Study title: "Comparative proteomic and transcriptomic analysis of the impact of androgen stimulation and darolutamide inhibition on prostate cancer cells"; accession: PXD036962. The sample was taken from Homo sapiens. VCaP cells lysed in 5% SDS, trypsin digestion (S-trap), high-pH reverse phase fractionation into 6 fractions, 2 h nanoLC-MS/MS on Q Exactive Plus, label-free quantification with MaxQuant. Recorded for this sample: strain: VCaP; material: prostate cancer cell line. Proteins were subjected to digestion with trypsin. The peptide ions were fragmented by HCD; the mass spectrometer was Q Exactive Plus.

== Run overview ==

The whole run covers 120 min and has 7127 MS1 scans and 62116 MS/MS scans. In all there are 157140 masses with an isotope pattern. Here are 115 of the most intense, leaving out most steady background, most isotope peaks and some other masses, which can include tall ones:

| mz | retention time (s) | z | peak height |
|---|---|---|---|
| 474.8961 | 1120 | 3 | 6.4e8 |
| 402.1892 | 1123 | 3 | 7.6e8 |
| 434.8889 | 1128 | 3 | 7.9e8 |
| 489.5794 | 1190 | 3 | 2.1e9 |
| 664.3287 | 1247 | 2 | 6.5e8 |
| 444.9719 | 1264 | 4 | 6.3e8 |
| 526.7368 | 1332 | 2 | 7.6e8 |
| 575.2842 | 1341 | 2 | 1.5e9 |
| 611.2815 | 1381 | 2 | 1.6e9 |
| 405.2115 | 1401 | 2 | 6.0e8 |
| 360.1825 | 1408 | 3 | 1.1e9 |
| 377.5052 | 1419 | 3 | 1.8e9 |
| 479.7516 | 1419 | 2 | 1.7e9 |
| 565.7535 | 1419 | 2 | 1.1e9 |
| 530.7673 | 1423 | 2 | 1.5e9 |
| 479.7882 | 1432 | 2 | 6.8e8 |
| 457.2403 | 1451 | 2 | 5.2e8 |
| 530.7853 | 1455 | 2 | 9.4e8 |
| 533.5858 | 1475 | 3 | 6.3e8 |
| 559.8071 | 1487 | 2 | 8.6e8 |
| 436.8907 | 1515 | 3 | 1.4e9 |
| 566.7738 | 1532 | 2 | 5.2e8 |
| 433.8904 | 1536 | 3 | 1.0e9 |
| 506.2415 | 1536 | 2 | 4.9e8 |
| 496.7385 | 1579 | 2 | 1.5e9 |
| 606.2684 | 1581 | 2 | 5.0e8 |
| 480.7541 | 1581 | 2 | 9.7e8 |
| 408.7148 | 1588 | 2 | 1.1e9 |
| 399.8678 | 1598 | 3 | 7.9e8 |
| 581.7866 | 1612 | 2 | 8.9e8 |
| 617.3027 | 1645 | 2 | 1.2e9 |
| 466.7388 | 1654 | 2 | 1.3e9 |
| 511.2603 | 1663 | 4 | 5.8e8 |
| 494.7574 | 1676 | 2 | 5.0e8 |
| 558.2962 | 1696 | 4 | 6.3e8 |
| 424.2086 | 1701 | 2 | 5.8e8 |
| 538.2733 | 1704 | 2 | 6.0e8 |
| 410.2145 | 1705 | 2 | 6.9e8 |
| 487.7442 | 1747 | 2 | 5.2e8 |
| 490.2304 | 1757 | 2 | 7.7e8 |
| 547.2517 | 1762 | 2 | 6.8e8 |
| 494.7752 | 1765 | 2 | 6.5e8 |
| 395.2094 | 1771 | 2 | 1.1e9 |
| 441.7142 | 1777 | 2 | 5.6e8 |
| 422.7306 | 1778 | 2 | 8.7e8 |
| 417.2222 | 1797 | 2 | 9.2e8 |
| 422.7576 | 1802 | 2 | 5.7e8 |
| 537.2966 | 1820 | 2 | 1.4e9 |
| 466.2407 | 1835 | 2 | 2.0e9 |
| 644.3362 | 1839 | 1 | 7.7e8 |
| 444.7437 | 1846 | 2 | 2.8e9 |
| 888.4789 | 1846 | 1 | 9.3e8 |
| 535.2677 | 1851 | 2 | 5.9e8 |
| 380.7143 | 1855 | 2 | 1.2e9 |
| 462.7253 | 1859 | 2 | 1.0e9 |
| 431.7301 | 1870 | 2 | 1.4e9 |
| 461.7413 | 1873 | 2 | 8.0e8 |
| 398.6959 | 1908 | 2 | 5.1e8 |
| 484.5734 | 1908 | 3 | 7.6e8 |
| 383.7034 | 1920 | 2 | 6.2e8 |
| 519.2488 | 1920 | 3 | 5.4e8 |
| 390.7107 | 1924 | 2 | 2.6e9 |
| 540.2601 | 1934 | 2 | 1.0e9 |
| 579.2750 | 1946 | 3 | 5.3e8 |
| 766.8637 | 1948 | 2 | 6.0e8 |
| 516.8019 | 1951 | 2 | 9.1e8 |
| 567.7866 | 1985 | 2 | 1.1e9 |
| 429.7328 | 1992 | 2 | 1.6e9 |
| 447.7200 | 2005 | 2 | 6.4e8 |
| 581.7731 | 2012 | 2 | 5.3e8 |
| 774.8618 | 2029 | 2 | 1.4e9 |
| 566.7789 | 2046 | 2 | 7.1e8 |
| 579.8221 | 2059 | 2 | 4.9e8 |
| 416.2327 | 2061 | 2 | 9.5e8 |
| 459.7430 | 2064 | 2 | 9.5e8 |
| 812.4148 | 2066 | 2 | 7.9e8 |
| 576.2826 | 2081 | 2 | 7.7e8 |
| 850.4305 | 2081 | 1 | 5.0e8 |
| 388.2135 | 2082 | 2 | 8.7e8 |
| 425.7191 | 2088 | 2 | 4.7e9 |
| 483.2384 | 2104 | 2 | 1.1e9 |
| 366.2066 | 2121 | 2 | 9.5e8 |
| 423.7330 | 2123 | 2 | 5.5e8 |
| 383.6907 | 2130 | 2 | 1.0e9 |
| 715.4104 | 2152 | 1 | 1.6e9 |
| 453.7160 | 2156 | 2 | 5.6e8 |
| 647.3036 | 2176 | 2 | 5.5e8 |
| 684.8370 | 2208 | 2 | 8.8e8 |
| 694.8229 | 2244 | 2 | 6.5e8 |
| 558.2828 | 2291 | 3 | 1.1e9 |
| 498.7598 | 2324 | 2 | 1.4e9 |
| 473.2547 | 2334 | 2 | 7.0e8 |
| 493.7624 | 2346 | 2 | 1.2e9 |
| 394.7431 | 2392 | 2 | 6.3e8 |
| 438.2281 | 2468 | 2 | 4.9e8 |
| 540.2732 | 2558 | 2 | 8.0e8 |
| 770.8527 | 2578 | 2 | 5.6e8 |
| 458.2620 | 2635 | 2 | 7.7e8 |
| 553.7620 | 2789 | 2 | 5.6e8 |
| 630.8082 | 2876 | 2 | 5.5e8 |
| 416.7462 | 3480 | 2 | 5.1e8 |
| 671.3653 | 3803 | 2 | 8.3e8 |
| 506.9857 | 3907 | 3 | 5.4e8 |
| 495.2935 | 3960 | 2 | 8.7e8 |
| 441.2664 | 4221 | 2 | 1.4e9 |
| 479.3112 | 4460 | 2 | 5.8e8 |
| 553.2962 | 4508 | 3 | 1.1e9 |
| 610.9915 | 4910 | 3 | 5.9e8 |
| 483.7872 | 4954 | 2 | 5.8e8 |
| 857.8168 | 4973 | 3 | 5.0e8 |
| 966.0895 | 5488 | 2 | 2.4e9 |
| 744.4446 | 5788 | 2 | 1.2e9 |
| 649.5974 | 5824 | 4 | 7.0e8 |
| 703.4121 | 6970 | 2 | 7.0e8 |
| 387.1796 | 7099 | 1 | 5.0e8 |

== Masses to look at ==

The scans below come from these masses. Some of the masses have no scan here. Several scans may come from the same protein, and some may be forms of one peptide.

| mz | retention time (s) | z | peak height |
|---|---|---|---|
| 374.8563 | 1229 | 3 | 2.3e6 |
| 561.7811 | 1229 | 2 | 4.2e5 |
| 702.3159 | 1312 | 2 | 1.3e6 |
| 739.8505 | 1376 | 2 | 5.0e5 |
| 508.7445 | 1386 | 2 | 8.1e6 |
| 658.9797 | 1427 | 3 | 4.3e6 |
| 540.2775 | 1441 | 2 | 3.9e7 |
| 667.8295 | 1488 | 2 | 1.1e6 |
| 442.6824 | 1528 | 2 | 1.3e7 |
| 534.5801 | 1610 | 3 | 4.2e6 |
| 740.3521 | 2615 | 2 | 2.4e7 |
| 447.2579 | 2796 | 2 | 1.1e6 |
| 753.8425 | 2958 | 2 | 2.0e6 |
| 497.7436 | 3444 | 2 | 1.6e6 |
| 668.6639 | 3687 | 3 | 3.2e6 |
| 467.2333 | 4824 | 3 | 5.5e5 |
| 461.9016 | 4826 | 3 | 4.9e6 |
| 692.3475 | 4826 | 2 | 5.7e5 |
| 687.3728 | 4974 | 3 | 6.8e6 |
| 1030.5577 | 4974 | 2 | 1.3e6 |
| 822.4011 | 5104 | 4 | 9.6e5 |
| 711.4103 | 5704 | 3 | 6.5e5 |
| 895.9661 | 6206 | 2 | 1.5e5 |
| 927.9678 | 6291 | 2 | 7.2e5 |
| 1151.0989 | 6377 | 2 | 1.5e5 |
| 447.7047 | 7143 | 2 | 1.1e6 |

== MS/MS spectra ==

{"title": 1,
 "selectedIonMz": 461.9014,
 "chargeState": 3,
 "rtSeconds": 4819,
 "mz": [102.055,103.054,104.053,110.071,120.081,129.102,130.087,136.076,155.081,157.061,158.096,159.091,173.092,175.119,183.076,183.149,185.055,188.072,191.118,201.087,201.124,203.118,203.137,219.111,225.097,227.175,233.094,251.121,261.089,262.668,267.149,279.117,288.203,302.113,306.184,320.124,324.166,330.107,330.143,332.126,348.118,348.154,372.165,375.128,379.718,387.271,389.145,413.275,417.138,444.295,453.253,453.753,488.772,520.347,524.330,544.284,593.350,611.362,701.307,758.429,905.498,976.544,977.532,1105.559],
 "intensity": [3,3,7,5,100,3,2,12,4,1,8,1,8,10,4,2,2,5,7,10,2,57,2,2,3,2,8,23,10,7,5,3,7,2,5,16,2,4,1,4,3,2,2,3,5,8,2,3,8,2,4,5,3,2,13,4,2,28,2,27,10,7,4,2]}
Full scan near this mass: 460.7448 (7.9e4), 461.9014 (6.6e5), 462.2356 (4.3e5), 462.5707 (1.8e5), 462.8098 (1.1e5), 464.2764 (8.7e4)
Assignment: FMEAFFSHVLR 99%
From: Leucine-rich repeat-containing protein 41 (LRRC41, Q15345)
Peak assignments:
ion	m/z
immonium E	102.055
immonium M	104.053
immonium H	110.071
immonium F	120.081
internal-EA-CO	173.092
y1	175.119
internal-EA-H2O	183.076
internal-AF-CO	191.118
internal-EA	201.087
internal-AF	219.111
internal-SH	225.097
internal-ME-CO	233.094
a2	251.121
internal-ME	261.089
y4++	262.668
b2	279.117
y2	288.203
y5++	306.184
internal-SHV	324.166
internal-EAF-H2O	330.143
internal-MEA	332.126
internal-EAF	348.154
internal-FSH	372.165
y6++	379.718
y3	387.271
y7++	453.253
y8++	488.772
y4	524.330
y9-H2O++	544.284
y5-H2O	593.350
y5	611.362
y6	758.429
y7	905.498
y8	976.544

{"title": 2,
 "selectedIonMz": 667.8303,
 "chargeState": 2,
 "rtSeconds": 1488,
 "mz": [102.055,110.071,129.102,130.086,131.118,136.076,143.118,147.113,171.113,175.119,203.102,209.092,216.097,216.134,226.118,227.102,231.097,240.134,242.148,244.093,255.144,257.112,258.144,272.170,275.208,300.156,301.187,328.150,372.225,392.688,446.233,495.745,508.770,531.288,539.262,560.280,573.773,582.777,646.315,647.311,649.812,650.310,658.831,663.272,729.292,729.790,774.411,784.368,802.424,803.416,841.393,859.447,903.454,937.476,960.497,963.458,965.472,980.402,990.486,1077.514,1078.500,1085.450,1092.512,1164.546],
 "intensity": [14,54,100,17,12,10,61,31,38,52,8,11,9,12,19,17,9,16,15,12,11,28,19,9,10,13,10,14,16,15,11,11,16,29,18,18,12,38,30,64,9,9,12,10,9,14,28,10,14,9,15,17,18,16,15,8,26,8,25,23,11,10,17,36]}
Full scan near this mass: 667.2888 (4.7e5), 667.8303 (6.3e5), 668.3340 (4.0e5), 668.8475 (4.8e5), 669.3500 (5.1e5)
Assignment: GLSSSEKDNIER 99%
From: ZZ-type zinc finger-containing protein 3 (ZZZ3, Q8IYH5)
Peak assignments:
ion	m/z
immonium E	102.055
a2	143.118
b2	171.113
y1	175.119
b3-H2O	240.134
b3	258.144
y8++	495.745
y4	531.288
y9++	539.262
y10-H2O++	573.773
y10++	582.777
y5	646.315
parent-H2O++	658.831
y6	774.411
y7	903.454
y8	990.486
y9	1077.514
y10	1164.546

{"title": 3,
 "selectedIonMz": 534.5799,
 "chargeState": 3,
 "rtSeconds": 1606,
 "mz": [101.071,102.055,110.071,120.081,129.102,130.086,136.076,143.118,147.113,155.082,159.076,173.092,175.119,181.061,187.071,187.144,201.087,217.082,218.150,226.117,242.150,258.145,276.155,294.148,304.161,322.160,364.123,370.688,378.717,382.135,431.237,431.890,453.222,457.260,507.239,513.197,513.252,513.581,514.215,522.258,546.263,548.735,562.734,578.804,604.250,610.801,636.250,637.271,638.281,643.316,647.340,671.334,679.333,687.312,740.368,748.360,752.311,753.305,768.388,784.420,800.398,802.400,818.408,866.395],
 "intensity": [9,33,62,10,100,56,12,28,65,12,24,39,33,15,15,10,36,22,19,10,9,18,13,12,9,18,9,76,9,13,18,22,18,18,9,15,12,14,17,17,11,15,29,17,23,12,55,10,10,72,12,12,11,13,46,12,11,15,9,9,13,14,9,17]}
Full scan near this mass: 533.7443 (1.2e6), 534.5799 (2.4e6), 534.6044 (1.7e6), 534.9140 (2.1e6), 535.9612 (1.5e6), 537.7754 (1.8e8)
Assignment: DEHNEERDVM[Oxidation]LAK 99%
From: DNA replication licensing factor MCM5 (MCM5, P33992)
Peak assignments:
ion	m/z
immonium E	102.055
immonium H	110.071
y1-H2O	129.102
y1-NH3	130.086
y1	147.113
a2	217.082
y2	218.150
b3-H2O	364.123
b3	382.135
y11+++	453.222
b8++	513.197
b9++	562.734
y10-CH4SO++	578.804
y10++	610.801
b10++	636.250
y11++	679.333

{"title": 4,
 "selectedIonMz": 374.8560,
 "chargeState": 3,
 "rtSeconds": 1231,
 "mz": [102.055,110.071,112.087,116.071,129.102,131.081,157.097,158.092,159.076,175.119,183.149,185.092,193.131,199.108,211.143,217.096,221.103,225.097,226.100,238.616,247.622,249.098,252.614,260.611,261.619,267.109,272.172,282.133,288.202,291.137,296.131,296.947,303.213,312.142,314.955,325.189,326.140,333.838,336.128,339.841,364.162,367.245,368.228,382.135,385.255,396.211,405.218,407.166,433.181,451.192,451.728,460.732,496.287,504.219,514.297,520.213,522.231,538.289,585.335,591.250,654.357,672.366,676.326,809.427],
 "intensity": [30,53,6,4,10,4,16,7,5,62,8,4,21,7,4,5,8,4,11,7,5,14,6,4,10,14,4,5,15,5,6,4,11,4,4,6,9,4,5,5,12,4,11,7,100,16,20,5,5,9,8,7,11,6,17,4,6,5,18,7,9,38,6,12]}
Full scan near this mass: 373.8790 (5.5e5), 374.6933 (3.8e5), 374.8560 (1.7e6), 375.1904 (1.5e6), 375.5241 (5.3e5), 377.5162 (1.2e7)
Assignment: SPEHSAEPIR 99%
From: Kinase D-interacting substrate of 220 kDa (KIDINS220, Q9ULH0)
Peak assignments:
ion	m/z
immonium E	102.055
immonium H	110.071
immonium R-NH3	112.087
internal-SA-CO	131.081
a2	157.097
y1-NH3	158.092
internal-SA	159.076
y1	175.119
internal-PI-CO	183.149
b2	185.092
y3++	193.131
internal-PI	211.143
b4-H2O++	217.096
internal-HS	225.097
b4++	226.100
internal-EH-H2O	249.098
b5-H2O++	260.611
internal-EH	267.109
y2	288.202
b6-H2O++	296.131
internal-PEH	364.162
y3-H2O	367.245
y3-NH3	368.228
y3	385.255
y7-H2O++	396.211
y7++	405.218
b4-H2O	433.181
b4	451.192
y8-H2O++	460.732
y4-H2O	496.287
y4	514.297
b5-H2O	520.213
internal-PEHSA	522.231
y5	585.335
b6-H2O	591.250
y6-H2O	654.357
y6	672.366
y7	809.427

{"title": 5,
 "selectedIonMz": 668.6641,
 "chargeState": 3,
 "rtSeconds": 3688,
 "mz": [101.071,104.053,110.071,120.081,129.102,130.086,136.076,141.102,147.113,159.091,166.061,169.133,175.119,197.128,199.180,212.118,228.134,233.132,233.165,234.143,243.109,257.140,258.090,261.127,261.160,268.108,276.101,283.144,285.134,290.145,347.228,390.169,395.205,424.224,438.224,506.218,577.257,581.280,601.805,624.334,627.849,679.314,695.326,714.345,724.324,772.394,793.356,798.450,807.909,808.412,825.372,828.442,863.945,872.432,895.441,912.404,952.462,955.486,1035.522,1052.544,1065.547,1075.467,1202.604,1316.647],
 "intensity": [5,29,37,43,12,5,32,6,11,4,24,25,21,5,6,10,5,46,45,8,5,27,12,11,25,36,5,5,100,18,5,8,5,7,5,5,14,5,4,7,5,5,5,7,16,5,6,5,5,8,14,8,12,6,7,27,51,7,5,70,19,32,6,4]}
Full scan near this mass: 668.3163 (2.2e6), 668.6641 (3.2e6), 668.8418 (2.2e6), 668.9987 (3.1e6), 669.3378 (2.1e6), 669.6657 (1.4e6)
Assignment: M[Oxidation]IEAVQNHIGSLNWGYR 99%
From: Thioredoxin reductase 1, cytoplasmic (TXNRD1, Q16881)
Peak assignments:
ion	m/z
immonium Q	101.071
immonium M	104.053
immonium H	110.071
immonium Y	136.076
immonium W	159.091
y1	175.119
b2-CH4SO	197.128
a2	233.132
b2	261.127
b3	390.169
y3	395.205
y4	581.280
y10++	601.805
b6-CH4SO	624.334
y5	695.326
y12-NH3++	714.345
y13++	772.394
y14++	807.909
y6	808.412
y15++	872.432
y7	895.441
y8	952.462
y9	1065.547
y10	1202.604
y11	1316.647

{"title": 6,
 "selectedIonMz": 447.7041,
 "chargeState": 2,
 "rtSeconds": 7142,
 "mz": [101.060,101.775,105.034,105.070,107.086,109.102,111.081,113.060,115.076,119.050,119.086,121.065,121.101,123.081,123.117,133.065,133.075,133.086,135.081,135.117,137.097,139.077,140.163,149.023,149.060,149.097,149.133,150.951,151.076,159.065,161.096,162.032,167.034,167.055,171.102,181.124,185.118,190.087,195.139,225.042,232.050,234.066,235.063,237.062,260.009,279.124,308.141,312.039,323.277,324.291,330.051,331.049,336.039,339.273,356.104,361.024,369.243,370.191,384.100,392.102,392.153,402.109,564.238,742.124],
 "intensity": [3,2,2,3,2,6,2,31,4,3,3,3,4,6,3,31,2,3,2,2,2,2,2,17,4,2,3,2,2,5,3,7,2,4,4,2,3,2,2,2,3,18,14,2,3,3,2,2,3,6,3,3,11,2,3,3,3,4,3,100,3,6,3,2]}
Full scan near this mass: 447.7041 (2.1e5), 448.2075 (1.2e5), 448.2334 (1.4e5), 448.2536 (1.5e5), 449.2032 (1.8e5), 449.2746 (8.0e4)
Assignment: unknown

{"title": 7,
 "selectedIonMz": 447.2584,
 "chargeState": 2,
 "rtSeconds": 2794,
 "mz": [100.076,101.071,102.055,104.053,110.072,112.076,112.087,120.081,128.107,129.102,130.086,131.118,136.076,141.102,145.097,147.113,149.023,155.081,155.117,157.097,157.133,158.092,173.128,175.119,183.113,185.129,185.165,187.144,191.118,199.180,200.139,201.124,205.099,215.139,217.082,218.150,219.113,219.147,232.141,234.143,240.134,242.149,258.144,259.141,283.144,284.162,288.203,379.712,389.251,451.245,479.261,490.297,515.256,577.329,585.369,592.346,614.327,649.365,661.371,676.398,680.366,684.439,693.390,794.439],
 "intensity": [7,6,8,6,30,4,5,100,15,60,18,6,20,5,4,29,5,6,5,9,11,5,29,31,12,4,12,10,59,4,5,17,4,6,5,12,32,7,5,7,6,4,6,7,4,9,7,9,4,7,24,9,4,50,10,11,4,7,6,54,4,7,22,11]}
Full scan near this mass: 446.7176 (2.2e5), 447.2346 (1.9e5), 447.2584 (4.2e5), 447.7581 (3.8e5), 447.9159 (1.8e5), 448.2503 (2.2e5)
Assignment: VTTLGGFAK 99%
From: AT-rich interactive domain-containing protein 2 (ARID2, Q68CP9)
Peak assignments:
ion	m/z
immonium F	120.081
y1-H2O	129.102
y1-NH3	130.086
y1	147.113
a2	173.128
b2-H2O	183.113
y2-H2O	200.139
b2	201.124
y2	218.150
y5++	240.134
b3-H2O	284.162
y5	479.261
y6	592.346
y7	693.390
y8	794.439

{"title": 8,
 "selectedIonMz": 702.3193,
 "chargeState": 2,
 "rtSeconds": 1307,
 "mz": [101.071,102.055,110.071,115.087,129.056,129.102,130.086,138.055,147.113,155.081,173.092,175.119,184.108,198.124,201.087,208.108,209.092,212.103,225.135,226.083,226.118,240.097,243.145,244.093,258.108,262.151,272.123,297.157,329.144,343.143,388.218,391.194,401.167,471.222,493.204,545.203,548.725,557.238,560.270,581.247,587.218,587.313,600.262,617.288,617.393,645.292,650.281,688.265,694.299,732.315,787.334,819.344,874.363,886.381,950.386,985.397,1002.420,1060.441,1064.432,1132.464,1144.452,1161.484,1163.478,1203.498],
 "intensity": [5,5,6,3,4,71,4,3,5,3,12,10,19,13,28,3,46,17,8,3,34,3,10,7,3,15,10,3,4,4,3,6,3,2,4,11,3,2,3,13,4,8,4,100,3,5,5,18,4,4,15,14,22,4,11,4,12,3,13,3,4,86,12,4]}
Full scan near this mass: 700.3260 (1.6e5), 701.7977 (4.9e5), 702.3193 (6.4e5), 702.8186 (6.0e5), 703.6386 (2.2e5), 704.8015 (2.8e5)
Assignment: NKPNMSDPEESR 99%
From: Condensin complex subunit 1 (NCAPD2, Q15021)
Peak assignments:
ion	m/z
immonium E	102.055
y1	175.119
internal-PN-CO	184.108
internal-PN	212.103
b2-H2O	225.135
b2-NH3	226.118
b2	243.145
y2	262.151
internal-PNM	343.143
y3	391.194
y7-H2O++	401.167
internal-PNMSD	545.203
y10++	581.247
y5-NH3	600.262
y5	617.288
y11++	645.292
y6	732.315
b7	787.334
y7	819.344
y8	950.386
y9	1064.432
y10-NH3	1144.452
y10	1161.484

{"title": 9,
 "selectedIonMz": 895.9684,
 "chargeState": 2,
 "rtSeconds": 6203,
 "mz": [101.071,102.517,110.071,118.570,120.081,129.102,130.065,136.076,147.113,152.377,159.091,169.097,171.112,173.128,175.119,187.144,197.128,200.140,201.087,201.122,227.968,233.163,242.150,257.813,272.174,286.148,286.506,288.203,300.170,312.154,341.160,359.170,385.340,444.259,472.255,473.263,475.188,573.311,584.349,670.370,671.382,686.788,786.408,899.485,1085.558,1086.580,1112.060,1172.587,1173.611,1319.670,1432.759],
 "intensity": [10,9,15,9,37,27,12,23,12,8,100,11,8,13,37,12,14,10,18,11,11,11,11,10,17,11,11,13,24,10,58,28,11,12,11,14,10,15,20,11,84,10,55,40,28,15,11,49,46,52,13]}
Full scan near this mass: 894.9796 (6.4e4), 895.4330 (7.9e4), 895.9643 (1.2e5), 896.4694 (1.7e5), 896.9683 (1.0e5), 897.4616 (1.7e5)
Assignment: ATWLFSWLDSPALQR 99%
From: DnaJ homolog subfamily C member 14 (DNAJC14, Q6Y2X3)
Peak assignments:
ion	m/z
immonium Q	101.071
immonium F	120.081
immonium W	159.091
internal-PA	169.097
y1	175.119
internal-LQ	242.150
internal-WL-CO	272.174
y2-NH3	286.148
internal-WL	300.170
b3-H2O	341.160
b3	359.170
a4	444.259
b4	472.255
y5	584.349
y6	671.382
y7	786.408
y8	899.485
y9	1085.558
y10	1172.587
y11	1319.670
y12	1432.759

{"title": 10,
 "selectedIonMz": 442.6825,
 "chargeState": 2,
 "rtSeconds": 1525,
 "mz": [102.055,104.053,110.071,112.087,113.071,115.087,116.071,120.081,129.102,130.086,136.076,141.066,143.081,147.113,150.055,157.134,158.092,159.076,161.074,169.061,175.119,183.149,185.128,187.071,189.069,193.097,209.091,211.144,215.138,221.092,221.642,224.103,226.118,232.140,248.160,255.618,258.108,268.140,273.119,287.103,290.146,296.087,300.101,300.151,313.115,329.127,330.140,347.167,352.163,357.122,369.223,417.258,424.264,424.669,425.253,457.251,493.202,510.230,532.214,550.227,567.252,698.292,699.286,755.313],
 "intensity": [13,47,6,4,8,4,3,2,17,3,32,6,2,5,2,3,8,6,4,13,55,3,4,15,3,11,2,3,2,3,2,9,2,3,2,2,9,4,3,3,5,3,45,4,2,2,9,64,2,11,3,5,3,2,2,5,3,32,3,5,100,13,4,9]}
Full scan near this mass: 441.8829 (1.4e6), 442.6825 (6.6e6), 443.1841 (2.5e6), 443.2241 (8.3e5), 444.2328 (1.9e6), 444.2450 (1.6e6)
Assignment: EGMGYGDR 99%
From: Serine/threonine-protein kinase N2 (PKN2, Q16513) (or a close relative)
Peak assignments:
ion	m/z
a1	102.055
immonium M	104.053
immonium R-NH3	112.087
immonium Y	136.076
y1-NH3	158.092
a2	159.076
internal-GM-CO	161.074
b2-H2O	169.061
y1	175.119
b2	187.071
internal-GM	189.069
internal-GY-CO	193.097
internal-GY	221.092
y4++	255.618
y2-NH3	273.119
y2	290.146
b3-H2O	300.101
y3-NH3	330.140
y3	347.167
b4-H2O	357.122
y4-NH3	493.202
y4	510.230
y5-NH3	550.227
y5	567.252
y6	698.292
y7	755.313

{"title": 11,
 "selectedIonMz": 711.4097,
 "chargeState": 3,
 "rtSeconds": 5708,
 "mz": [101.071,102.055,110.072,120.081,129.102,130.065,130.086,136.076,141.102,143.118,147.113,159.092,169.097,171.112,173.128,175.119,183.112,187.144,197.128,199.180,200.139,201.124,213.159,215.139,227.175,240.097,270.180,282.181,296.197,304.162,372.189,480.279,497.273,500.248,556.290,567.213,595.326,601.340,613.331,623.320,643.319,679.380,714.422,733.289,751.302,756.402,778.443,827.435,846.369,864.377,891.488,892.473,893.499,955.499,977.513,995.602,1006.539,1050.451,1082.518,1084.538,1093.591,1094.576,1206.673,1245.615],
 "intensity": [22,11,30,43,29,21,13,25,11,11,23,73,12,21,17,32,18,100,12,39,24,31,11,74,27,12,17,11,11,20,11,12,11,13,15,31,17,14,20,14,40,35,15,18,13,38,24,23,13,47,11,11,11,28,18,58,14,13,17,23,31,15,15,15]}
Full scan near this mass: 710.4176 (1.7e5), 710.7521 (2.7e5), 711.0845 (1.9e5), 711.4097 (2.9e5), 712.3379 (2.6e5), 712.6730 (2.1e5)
Assignment: TLAQAAGAAAVPAAAVPRARAAR isolated at M+1 30%; or TLAQ[Deamidated]AAGAAAVPAAAVPRARAAR 5%
Deamidation and a 13C precursor both add about 1 Da.
From: Growth/differentiation factor 7 (GDF7, Q7Z4P5), if the peptide is right
Peak assignments for the first candidate:
ion	m/z
immonium Q	101.071
y1	175.119
a2	187.144
b2-H2O	197.128
b2	215.139
b7-H2O	595.326
b7	613.331
b13	1093.591

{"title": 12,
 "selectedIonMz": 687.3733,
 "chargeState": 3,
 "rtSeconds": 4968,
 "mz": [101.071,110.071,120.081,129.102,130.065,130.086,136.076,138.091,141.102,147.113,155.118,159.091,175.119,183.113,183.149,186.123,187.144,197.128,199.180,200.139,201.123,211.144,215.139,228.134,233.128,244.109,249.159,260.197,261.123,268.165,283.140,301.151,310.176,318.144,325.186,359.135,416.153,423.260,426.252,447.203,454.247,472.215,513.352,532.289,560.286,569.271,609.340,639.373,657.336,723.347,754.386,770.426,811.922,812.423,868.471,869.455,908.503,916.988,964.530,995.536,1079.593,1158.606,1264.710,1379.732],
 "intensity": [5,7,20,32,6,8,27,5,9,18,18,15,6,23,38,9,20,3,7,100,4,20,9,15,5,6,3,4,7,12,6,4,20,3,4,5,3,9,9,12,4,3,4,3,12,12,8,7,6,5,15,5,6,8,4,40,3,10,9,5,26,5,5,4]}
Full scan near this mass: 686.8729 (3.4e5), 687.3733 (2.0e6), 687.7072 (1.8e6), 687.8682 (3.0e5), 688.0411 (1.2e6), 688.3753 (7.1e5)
Assignment: NLPLGWDGKPIPYWLYK 99%
From: Splicing factor 3A subunit 3 (SF3A3, Q12874)
Peak assignments:
ion	m/z
y1-H2O	129.102
y1-NH3	130.086
immonium Y	136.076
y1	147.113
immonium W	159.091
internal-LP-CO	183.149
internal-GK	186.123
a2	200.139
internal-LP	211.144
b2	228.134
internal-PY-CO	233.128
internal-GW	244.109
internal-PY	261.123
internal-PLG	268.165
internal-DGK	301.151
y2	310.176
b3	325.186
internal-GWD	359.135
internal-GWDG	416.153
y3	423.260
internal-PYW	447.203
internal-PLGW	454.247
internal-IPYW	560.286
internal-PLGWD	569.271
y4	609.340
internal-PIPYW	657.336
internal-PYWLY	723.347
internal-PIPYWL	770.426
y13++	811.922
y13++ isotope	812.423
y14++	868.471
y6	869.455
y15++	916.988
y16-H2O++	964.530
y8	1079.593
y10	1264.710
y11	1379.732

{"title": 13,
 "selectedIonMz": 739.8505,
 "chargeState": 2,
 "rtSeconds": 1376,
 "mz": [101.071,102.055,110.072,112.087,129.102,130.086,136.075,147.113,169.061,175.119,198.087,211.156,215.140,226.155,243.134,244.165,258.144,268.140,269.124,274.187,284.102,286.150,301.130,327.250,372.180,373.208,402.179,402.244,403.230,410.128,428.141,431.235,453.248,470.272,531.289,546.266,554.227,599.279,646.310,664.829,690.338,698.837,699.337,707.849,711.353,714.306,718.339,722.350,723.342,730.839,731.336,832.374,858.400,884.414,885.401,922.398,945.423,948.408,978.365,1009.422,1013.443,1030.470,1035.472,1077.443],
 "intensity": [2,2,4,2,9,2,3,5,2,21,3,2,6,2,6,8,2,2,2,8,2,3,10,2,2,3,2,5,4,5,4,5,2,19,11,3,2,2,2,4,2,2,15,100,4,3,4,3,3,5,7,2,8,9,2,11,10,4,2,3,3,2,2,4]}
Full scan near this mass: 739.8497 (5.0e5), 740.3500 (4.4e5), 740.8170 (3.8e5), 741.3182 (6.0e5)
Assignment: RVVDSM[Oxidation]EDEVQR 99%
From: Phenylalanine--tRNA ligase alpha subunit (FARSA, Q9Y285)
Peak assignments:
ion	m/z
immonium Q	101.071
immonium E	102.055
immonium R-NH3	112.087
y1	175.119
y2-NH3	286.150
a3	327.250
y3	402.244
b4-NH3	453.248
b4	470.272
y4	531.289
y5	646.310
parent-CH4SO++	707.849
parent-H2O++	730.839
parent-NH3++	731.336
y7-CH4SO	858.400
b8-CH4SO	884.414
y7	922.398
y8-CH4SO	945.423
b8	948.408
y8	1009.422
b9	1077.443

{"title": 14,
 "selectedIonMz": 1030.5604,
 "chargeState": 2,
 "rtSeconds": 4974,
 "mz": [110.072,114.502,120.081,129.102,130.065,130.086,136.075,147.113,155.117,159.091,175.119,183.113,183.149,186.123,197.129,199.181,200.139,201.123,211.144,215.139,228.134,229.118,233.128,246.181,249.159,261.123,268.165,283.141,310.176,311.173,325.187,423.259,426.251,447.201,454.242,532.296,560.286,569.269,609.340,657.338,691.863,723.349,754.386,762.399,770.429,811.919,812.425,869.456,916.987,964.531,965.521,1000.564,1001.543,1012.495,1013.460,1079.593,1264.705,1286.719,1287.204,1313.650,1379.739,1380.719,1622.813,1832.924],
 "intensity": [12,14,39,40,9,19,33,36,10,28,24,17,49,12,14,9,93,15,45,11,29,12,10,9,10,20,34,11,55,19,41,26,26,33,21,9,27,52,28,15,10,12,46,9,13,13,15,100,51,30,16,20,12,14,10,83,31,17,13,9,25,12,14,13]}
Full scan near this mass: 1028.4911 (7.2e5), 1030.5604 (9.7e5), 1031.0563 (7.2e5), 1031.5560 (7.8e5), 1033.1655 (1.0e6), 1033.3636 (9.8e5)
Same neutral mass as scan 12, at another charge and at about the same time. Shared peaks include that scan's y3, y4, y6, y8, y10, y11, y13++ and y15++.
Assignment: NLPLGWDGKPIPYWLYK 99%
From: Splicing factor 3A subunit 3 (SF3A3, Q12874)
Peak assignments:
ion	m/z
y1-H2O	129.102
y1-NH3	130.086
immonium Y	136.075
y1	147.113
immonium W	159.091
internal-LP-CO	183.149
internal-GK	186.123
a2	200.139
internal-LP	211.144
b2	228.134
internal-PY-CO	233.128
internal-PY	261.123
internal-PLG	268.165
y2	310.176
b3	325.187
y3	423.259
internal-PYW	447.201
internal-PLGW	454.242
internal-IPYW	560.286
internal-PLGWD	569.269
y4	609.340
internal-PIPYW	657.338
internal-PYWLY	723.349
y13++	811.919
y13++ isotope	812.425
y6	869.456
y15++	916.987
y16-H2O++	964.531
y7-NH3	965.521
y8	1079.593
y10	1264.705
y11	1379.739

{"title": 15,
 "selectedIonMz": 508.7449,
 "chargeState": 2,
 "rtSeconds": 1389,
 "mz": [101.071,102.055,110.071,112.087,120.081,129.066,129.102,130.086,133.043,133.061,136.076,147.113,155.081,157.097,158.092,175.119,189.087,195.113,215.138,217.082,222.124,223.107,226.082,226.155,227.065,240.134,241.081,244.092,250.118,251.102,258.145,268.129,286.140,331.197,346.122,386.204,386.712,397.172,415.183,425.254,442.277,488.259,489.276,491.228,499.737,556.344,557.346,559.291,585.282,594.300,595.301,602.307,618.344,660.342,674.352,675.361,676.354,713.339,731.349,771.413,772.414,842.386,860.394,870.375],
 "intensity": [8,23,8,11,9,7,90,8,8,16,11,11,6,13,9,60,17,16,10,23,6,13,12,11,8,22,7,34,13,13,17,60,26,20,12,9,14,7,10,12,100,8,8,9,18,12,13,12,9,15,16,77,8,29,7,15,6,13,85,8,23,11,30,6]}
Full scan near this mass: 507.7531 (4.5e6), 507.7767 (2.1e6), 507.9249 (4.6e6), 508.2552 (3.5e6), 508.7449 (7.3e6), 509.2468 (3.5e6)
Assignment: [Formyl]-KEEC[Carbamidomethyl]PAVR 85%
From: Protein disulfide-isomerase (P4HB, P07237)
Peak assignments:
ion	m/z
immonium E	102.055
immonium R-NH3	112.087
a1	129.102
immonium C(cam)	133.043
b1	157.097
y1-NH3	158.092
y1	175.119
a2	258.145
b2-H2O	268.129
b2	286.140
b3-H2O	397.172
b3	415.183
y4-NH3	425.254
y4	442.277
parent-H2O++	499.737
y5-NH3	585.282
y5	602.307
y6-H2O	713.339
y6	731.349
y7	860.394

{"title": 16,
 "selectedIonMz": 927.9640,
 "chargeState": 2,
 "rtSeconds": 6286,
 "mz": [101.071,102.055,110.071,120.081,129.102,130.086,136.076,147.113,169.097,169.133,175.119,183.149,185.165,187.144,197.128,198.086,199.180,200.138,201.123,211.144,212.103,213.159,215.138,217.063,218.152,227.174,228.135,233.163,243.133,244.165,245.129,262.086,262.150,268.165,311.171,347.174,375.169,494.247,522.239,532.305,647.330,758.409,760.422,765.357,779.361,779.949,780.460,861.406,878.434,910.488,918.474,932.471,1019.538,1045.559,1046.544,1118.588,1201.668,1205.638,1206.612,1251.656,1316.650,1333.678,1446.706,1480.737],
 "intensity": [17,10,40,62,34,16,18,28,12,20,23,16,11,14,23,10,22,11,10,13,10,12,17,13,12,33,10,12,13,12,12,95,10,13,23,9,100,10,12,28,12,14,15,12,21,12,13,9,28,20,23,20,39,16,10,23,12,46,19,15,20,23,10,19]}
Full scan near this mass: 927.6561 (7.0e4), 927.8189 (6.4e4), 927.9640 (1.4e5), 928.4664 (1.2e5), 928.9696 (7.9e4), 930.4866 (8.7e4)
Assignment: M[Oxidation]NLFQSVTSALDNSLAK 99%
From: 2-oxoisovalerate dehydrogenase subunit beta, mitochondrial (BCKDHB, P21953)
Peak assignments:
ion	m/z
immonium Q	101.071
immonium F	120.081
y1-H2O	129.102
y1-NH3	130.086
y1	147.113
b2-CH4SO	198.086
y2-H2O	200.138
y2-NH3	201.123
y2	218.152
internal-NL	228.135
b2	262.086
b3-CH4SO	311.171
a3	347.174
b3	375.169
b4	522.239
y5	532.305
y6	647.330
y7	760.422
y9	918.474
y10	1019.538
y11	1118.588
y12	1205.638
y13-NH3	1316.650
y13	1333.678
y14	1480.737

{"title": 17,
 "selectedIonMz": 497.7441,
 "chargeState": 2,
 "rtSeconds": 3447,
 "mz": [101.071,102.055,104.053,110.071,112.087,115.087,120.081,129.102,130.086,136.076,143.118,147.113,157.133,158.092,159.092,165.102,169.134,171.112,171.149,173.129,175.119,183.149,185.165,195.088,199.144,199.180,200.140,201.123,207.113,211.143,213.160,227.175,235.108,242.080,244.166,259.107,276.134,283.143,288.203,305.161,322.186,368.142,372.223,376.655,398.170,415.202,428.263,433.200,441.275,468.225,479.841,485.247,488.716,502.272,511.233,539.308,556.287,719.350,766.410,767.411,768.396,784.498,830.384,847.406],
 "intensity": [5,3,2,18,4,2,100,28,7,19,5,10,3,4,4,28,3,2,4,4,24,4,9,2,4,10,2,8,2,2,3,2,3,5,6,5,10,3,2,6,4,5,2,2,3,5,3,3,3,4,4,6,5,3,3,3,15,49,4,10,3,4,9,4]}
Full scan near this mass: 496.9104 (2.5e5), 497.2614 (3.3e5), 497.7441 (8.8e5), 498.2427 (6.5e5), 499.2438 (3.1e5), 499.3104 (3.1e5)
Assignment: FQYAYFR 99%
From: Transcription termination factor 4, mitochondrial (MTERF4, Q7Z6M4)
Peak assignments:
ion	m/z
immonium Q	101.071
immonium R-NH3	112.087
immonium F	120.081
immonium Y	136.076
y1-NH3	158.092
y1	175.119
internal-YA-CO	207.113
internal-YA	235.108
b2-NH3	259.107
b2	276.134
y2-NH3	305.161
y2	322.186
internal-YAY	398.170
y3-NH3	468.225
y3	485.247
y4	556.287
y5	719.350
y6-NH3	830.384
y6	847.406

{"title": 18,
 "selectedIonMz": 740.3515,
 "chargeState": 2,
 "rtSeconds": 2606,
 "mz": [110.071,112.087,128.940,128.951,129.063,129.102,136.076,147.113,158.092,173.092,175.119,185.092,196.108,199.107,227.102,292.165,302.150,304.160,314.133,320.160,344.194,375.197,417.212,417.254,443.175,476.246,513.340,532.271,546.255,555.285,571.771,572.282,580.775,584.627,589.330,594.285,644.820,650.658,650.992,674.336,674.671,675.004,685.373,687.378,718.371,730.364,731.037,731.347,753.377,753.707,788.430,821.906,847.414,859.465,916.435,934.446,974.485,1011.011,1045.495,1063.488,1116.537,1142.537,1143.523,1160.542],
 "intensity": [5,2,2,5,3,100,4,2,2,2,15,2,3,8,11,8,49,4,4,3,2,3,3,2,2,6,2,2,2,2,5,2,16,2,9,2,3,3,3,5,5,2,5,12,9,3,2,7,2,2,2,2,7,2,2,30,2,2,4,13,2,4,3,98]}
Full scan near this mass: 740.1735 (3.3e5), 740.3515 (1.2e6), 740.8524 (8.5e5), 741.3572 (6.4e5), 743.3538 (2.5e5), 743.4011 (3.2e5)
Assignment: [Formyl]-YKPESEELTAER 85%
From: Protein disulfide-isomerase (P4HB, P07237)
Peak assignments:
ion	m/z
immonium R-NH3	112.087
immonium Y	136.076
y1-NH3	158.092
internal-TA	173.092
y1	175.119
internal-PE-CO	199.107
internal-PE	227.102
a2	292.165
b2-H2O	302.150
y2	304.160
internal-PES	314.133
b2	320.160
y3	375.197
b3	417.212
internal-PESE	443.175
y4	476.246
b4	546.255
y10-H2O++	571.771
y10++	580.775
y5	589.330
y11++	644.820
y6	718.371
parent-H2O++	731.347
y7	847.414
y8-H2O	916.435
y8	934.446
y9	1063.488
y10-H2O	1142.537
y10-NH3	1143.523
y10	1160.542

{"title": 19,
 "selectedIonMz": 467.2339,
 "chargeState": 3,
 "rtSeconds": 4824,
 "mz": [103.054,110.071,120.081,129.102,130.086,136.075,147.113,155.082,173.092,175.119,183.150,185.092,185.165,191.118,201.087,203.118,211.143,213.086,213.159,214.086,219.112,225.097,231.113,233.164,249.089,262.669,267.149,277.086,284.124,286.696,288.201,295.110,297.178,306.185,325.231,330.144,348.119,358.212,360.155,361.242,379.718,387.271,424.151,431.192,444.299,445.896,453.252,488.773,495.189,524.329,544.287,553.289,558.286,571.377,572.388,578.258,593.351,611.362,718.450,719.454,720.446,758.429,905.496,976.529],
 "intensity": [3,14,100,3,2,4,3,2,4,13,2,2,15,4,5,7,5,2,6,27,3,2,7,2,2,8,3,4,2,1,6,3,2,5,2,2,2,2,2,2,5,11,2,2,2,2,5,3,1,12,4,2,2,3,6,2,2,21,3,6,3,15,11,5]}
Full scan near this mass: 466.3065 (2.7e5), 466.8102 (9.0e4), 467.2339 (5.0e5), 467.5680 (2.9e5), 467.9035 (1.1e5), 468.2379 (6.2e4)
Relative to scan 1, this peptide measures about 16.00 Da heavier. Shared peaks include scan 1's y5, y5++, y6, y6++, y7, y7++, y8 and y8++. Shifted by that mass: that scan's b2 to 295.110.
Assignment: FM[Oxidation]EAFFSHVLR 99%
From: Leucine-rich repeat-containing protein 41 (LRRC41, Q15345)
Peak assignments:
ion	m/z
immonium H	110.071
immonium F	120.081
internal-EA-CO	173.092
y1	175.119
internal-VL-CO	185.165
internal-AF-CO	191.118
internal-EA	201.087
internal-VL	213.159
internal-AF	219.112
internal-SH	225.097
b2-CH4SO	231.113
internal-M[Oxidation]E-CO	249.089
y4++	262.669
internal-M[Oxidation]E	277.086
y2	288.201
b2	295.110
y5-H2O++	297.178
y5++	306.185
internal-M[Oxidation]EA	348.119
b3-CH4SO	360.155
y6++	379.718
y3	387.271
b3	424.151
b4-CH4SO	431.192
parent-CH4SO+++	445.896
y7++	453.252
y8++	488.773
b4	495.189
y4	524.329
y9-H2O++	544.287
y9++	553.289
b5-CH4SO	578.258
y5-H2O	593.351
y5	611.362
y6	758.429
y7	905.496
y8	976.529

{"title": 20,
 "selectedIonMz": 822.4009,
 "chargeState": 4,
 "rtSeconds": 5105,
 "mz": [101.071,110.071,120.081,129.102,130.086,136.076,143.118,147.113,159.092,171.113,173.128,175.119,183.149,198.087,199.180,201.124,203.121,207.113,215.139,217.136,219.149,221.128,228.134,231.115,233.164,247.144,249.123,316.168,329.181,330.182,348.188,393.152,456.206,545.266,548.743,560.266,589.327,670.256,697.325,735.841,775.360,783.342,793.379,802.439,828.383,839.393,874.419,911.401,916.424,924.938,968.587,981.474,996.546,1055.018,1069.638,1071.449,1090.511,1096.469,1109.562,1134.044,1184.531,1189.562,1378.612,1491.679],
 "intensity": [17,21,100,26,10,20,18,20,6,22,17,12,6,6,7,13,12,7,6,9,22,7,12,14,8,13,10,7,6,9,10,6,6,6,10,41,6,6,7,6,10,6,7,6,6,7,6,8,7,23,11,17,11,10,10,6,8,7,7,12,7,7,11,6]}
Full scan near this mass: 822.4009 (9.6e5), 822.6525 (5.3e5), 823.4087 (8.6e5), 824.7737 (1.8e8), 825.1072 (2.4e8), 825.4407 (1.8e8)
Assignment: VATDASFTVQSAFLGNSVLGHLENMHPDNSK 99%
From: Ankyrin repeat and KH domain-containing protein 1 (ANKHD1, Q8IWZ3)
Peak assignments:
ion	m/z
immonium Q	101.071
immonium H	110.071
immonium F	120.081
y1-H2O	129.102
y1-NH3	130.086
a2	143.118
y1	147.113
b2	171.113
internal-TV-CO	173.128
internal-TV	201.124
internal-FT-CO	221.128
internal-VQ	228.134
internal-FT	249.123
internal-TVQ	329.181
y3-H2O	330.182
y3	348.188
y5	560.266
y6	697.325
b8-H2O	775.360
b8	793.379
y15++	839.393
b9-H2O	874.419
y17-NH3++	916.424
y17++	924.938
y18++	981.474
y19++	1055.018
y9	1071.449
y20++	1090.511
y21++	1134.044
y10	1184.531
y22-NH3++	1189.562
y12	1378.612
y13	1491.679

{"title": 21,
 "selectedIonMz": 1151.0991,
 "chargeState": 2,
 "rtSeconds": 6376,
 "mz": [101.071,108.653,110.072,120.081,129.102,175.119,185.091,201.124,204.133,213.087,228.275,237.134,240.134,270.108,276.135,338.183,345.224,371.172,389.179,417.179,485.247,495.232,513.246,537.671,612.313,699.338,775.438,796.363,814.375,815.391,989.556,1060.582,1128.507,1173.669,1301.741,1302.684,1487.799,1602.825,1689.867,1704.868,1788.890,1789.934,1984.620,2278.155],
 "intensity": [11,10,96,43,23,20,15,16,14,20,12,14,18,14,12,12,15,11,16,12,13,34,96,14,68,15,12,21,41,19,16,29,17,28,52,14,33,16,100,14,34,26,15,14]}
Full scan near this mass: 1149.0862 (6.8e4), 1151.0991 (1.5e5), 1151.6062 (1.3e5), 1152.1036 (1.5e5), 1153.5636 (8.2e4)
Assignment: [Formyl]-FVTHVSDWGALATISTLEAVR 80%
From: Protein CREG1 (CREG1, O75629), if the peptide is right
Peak assignments:
ion	m/z
immonium H	110.072
immonium F	120.081
y1	175.119
internal-VT	201.124
internal-HV	237.134
internal-VTH	338.183
y3	345.224
a4	485.247
b4-H2O	495.232
b4	513.246
b5	612.313
b6	699.338
y7	775.438
b7-H2O	796.363
b7	814.375
y9	989.556
y10	1060.582
b10	1128.507
y11	1173.669
y13	1301.741
y14	1487.799
y15	1602.825
y16	1689.867

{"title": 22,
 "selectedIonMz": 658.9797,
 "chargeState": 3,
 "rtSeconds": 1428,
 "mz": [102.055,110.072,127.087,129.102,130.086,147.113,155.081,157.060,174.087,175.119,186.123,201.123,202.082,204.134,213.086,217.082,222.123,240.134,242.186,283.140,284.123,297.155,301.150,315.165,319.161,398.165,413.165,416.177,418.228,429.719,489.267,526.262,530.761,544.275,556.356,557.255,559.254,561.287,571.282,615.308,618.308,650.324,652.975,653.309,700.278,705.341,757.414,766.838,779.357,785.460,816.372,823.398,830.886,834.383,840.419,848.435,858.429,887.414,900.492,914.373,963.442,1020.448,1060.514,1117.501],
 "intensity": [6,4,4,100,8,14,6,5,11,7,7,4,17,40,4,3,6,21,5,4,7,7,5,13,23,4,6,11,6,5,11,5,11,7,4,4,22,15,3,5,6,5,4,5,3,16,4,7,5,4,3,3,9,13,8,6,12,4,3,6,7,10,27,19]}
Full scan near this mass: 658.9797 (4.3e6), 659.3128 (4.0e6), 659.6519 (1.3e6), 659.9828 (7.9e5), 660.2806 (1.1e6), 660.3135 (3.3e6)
Assignment: NSLKGDKDPGEESEAVDGK 99%
From: Probable E3 ubiquitin-protein ligase HECTD4 (HECTD4, Q9Y4D8)
Peak assignments:
ion	m/z
immonium E	102.055
internal-PG-CO	127.087
y1-H2O	129.102
y1-NH3	130.086
y1	147.113
internal-PG	155.081
a2	174.087
y2-H2O	186.123
internal-SL	201.123
b2	202.082
y2	204.134
internal-DP	213.086
internal-ES	217.082
internal-LK	242.186
internal-PGE	284.123
b3-H2O	297.155
y3-H2O	301.150
b3	315.165
y3	319.161
internal-PGEE	413.165
internal-GDKD	416.177
y4	418.228
b8++	429.719
y5	489.267
y11++	559.254
b11++	571.282
b6	615.308
y6	618.308
parent-H2O+++	652.975
parent-NH3+++	653.309
y7	705.341
y15++	766.838
b15++	779.357
y8-H2O	816.372
y16++	830.886
y8	834.383
b8-H2O	840.419
b8	858.429
y10	1020.448
y11	1117.501

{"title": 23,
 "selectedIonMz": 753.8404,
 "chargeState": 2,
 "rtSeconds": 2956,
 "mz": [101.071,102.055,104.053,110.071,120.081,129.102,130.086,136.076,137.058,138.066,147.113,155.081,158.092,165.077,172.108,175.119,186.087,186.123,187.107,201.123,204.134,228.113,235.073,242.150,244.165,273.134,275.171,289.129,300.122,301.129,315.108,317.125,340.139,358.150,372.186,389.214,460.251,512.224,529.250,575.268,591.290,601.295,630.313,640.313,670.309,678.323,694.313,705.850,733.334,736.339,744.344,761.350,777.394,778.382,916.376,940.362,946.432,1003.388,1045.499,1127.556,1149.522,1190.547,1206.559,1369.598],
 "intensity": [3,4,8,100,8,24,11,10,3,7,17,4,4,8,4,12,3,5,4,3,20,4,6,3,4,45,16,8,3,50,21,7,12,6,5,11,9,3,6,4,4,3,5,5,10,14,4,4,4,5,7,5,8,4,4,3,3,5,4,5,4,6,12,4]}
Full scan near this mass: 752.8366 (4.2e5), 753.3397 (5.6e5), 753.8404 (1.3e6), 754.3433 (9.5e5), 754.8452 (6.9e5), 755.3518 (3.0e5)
Assignment: HYGPGW[Dioxidation]VSMANAGK 90%
From: Peptidyl-prolyl cis-trans isomerase B (PPIB, P23284)
Peak assignments:
ion	m/z
immonium M	104.053
immonium H	110.071
y1-H2O	129.102
y1-NH3	130.086
immonium Y	136.076
y1	147.113
internal-GP	155.081
internal-AN-CO	158.092
internal-AN	186.087
y2-H2O	186.123
y2-NH3	187.107
y2	204.134
a2	273.134
y3	275.171
b2	301.129
internal-MAN	317.125
b3-H2O	340.139
b3	358.150
y4-NH3	372.186
y4	389.214
y5	460.251
b5	512.224
y11++	575.268
y6	591.290
y7	678.323
y8	777.394
y12	1206.559

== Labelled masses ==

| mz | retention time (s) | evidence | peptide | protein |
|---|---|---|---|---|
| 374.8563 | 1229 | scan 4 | SPEHSAEPIR | KIDINS220 |
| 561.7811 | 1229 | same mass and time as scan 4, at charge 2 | SPEHSAEPIR | KIDINS220 |
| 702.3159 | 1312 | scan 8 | NKPNMSDPEESR | NCAPD2 |
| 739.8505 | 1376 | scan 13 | RVVDSM[Oxidation]EDEVQR | FARSA |
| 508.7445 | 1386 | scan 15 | [Formyl]-KEEC[Carbamidomethyl]PAVR | P4HB |
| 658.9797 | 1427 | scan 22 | NSLKGDKDPGEESEAVDGK | HECTD4 |
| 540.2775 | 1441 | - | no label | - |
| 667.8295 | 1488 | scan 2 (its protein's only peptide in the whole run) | GLSSSEKDNIER | ZZZ3 (rests on one peptide) |
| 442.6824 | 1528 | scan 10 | EGMGYGDR | PKN2 (or a close relative) |
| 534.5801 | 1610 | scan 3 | DEHNEERDVM[Oxidation]LAK | MCM5 |
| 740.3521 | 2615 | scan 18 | [Formyl]-YKPESEELTAER | P4HB |
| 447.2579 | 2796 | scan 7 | VTTLGGFAK | ARID2 |
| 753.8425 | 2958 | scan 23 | HYGPGW[Dioxidation]VSMANAGK | PPIB |
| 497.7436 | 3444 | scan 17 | FQYAYFR | MTERF4 |
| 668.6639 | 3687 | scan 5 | M[Oxidation]IEAVQNHIGSLNWGYR | TXNRD1 |
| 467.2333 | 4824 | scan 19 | FM[Oxidation]EAFFSHVLR | LRRC41 |
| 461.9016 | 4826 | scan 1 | FMEAFFSHVLR | LRRC41 |
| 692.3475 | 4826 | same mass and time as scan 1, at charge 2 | FMEAFFSHVLR | LRRC41 |
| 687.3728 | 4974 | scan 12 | NLPLGWDGKPIPYWLYK | SF3A3 |
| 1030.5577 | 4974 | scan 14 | NLPLGWDGKPIPYWLYK | SF3A3 |
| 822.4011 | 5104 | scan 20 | VATDASFTVQSAFLGNSVLGHLENMHPDNSK | ANKHD1 |
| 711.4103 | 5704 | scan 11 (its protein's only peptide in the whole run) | TLAQAAGAAAVPAAAVPRARAAR isolated at M+1 (only a guess) | GDF7, if the peptide is right (rests on one peptide) |
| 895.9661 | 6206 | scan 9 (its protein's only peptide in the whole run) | ATWLFSWLDSPALQR | DNAJC14 (rests on one peptide) |
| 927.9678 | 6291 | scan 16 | M[Oxidation]NLFQSVTSALDNSLAK | BCKDHB |
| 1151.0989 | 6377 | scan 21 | [Formyl]-FVTHVSDWGALATISTLEAVR (uncertain) | CREG1, if the peptide is right |
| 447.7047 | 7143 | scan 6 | no label | - |

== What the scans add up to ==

- Scans 15 and 18: 2 peptides of Protein disulfide-isomerase (P4HB, P07237). These scans cover residues 309-316 and 327-338 of its 508 residues.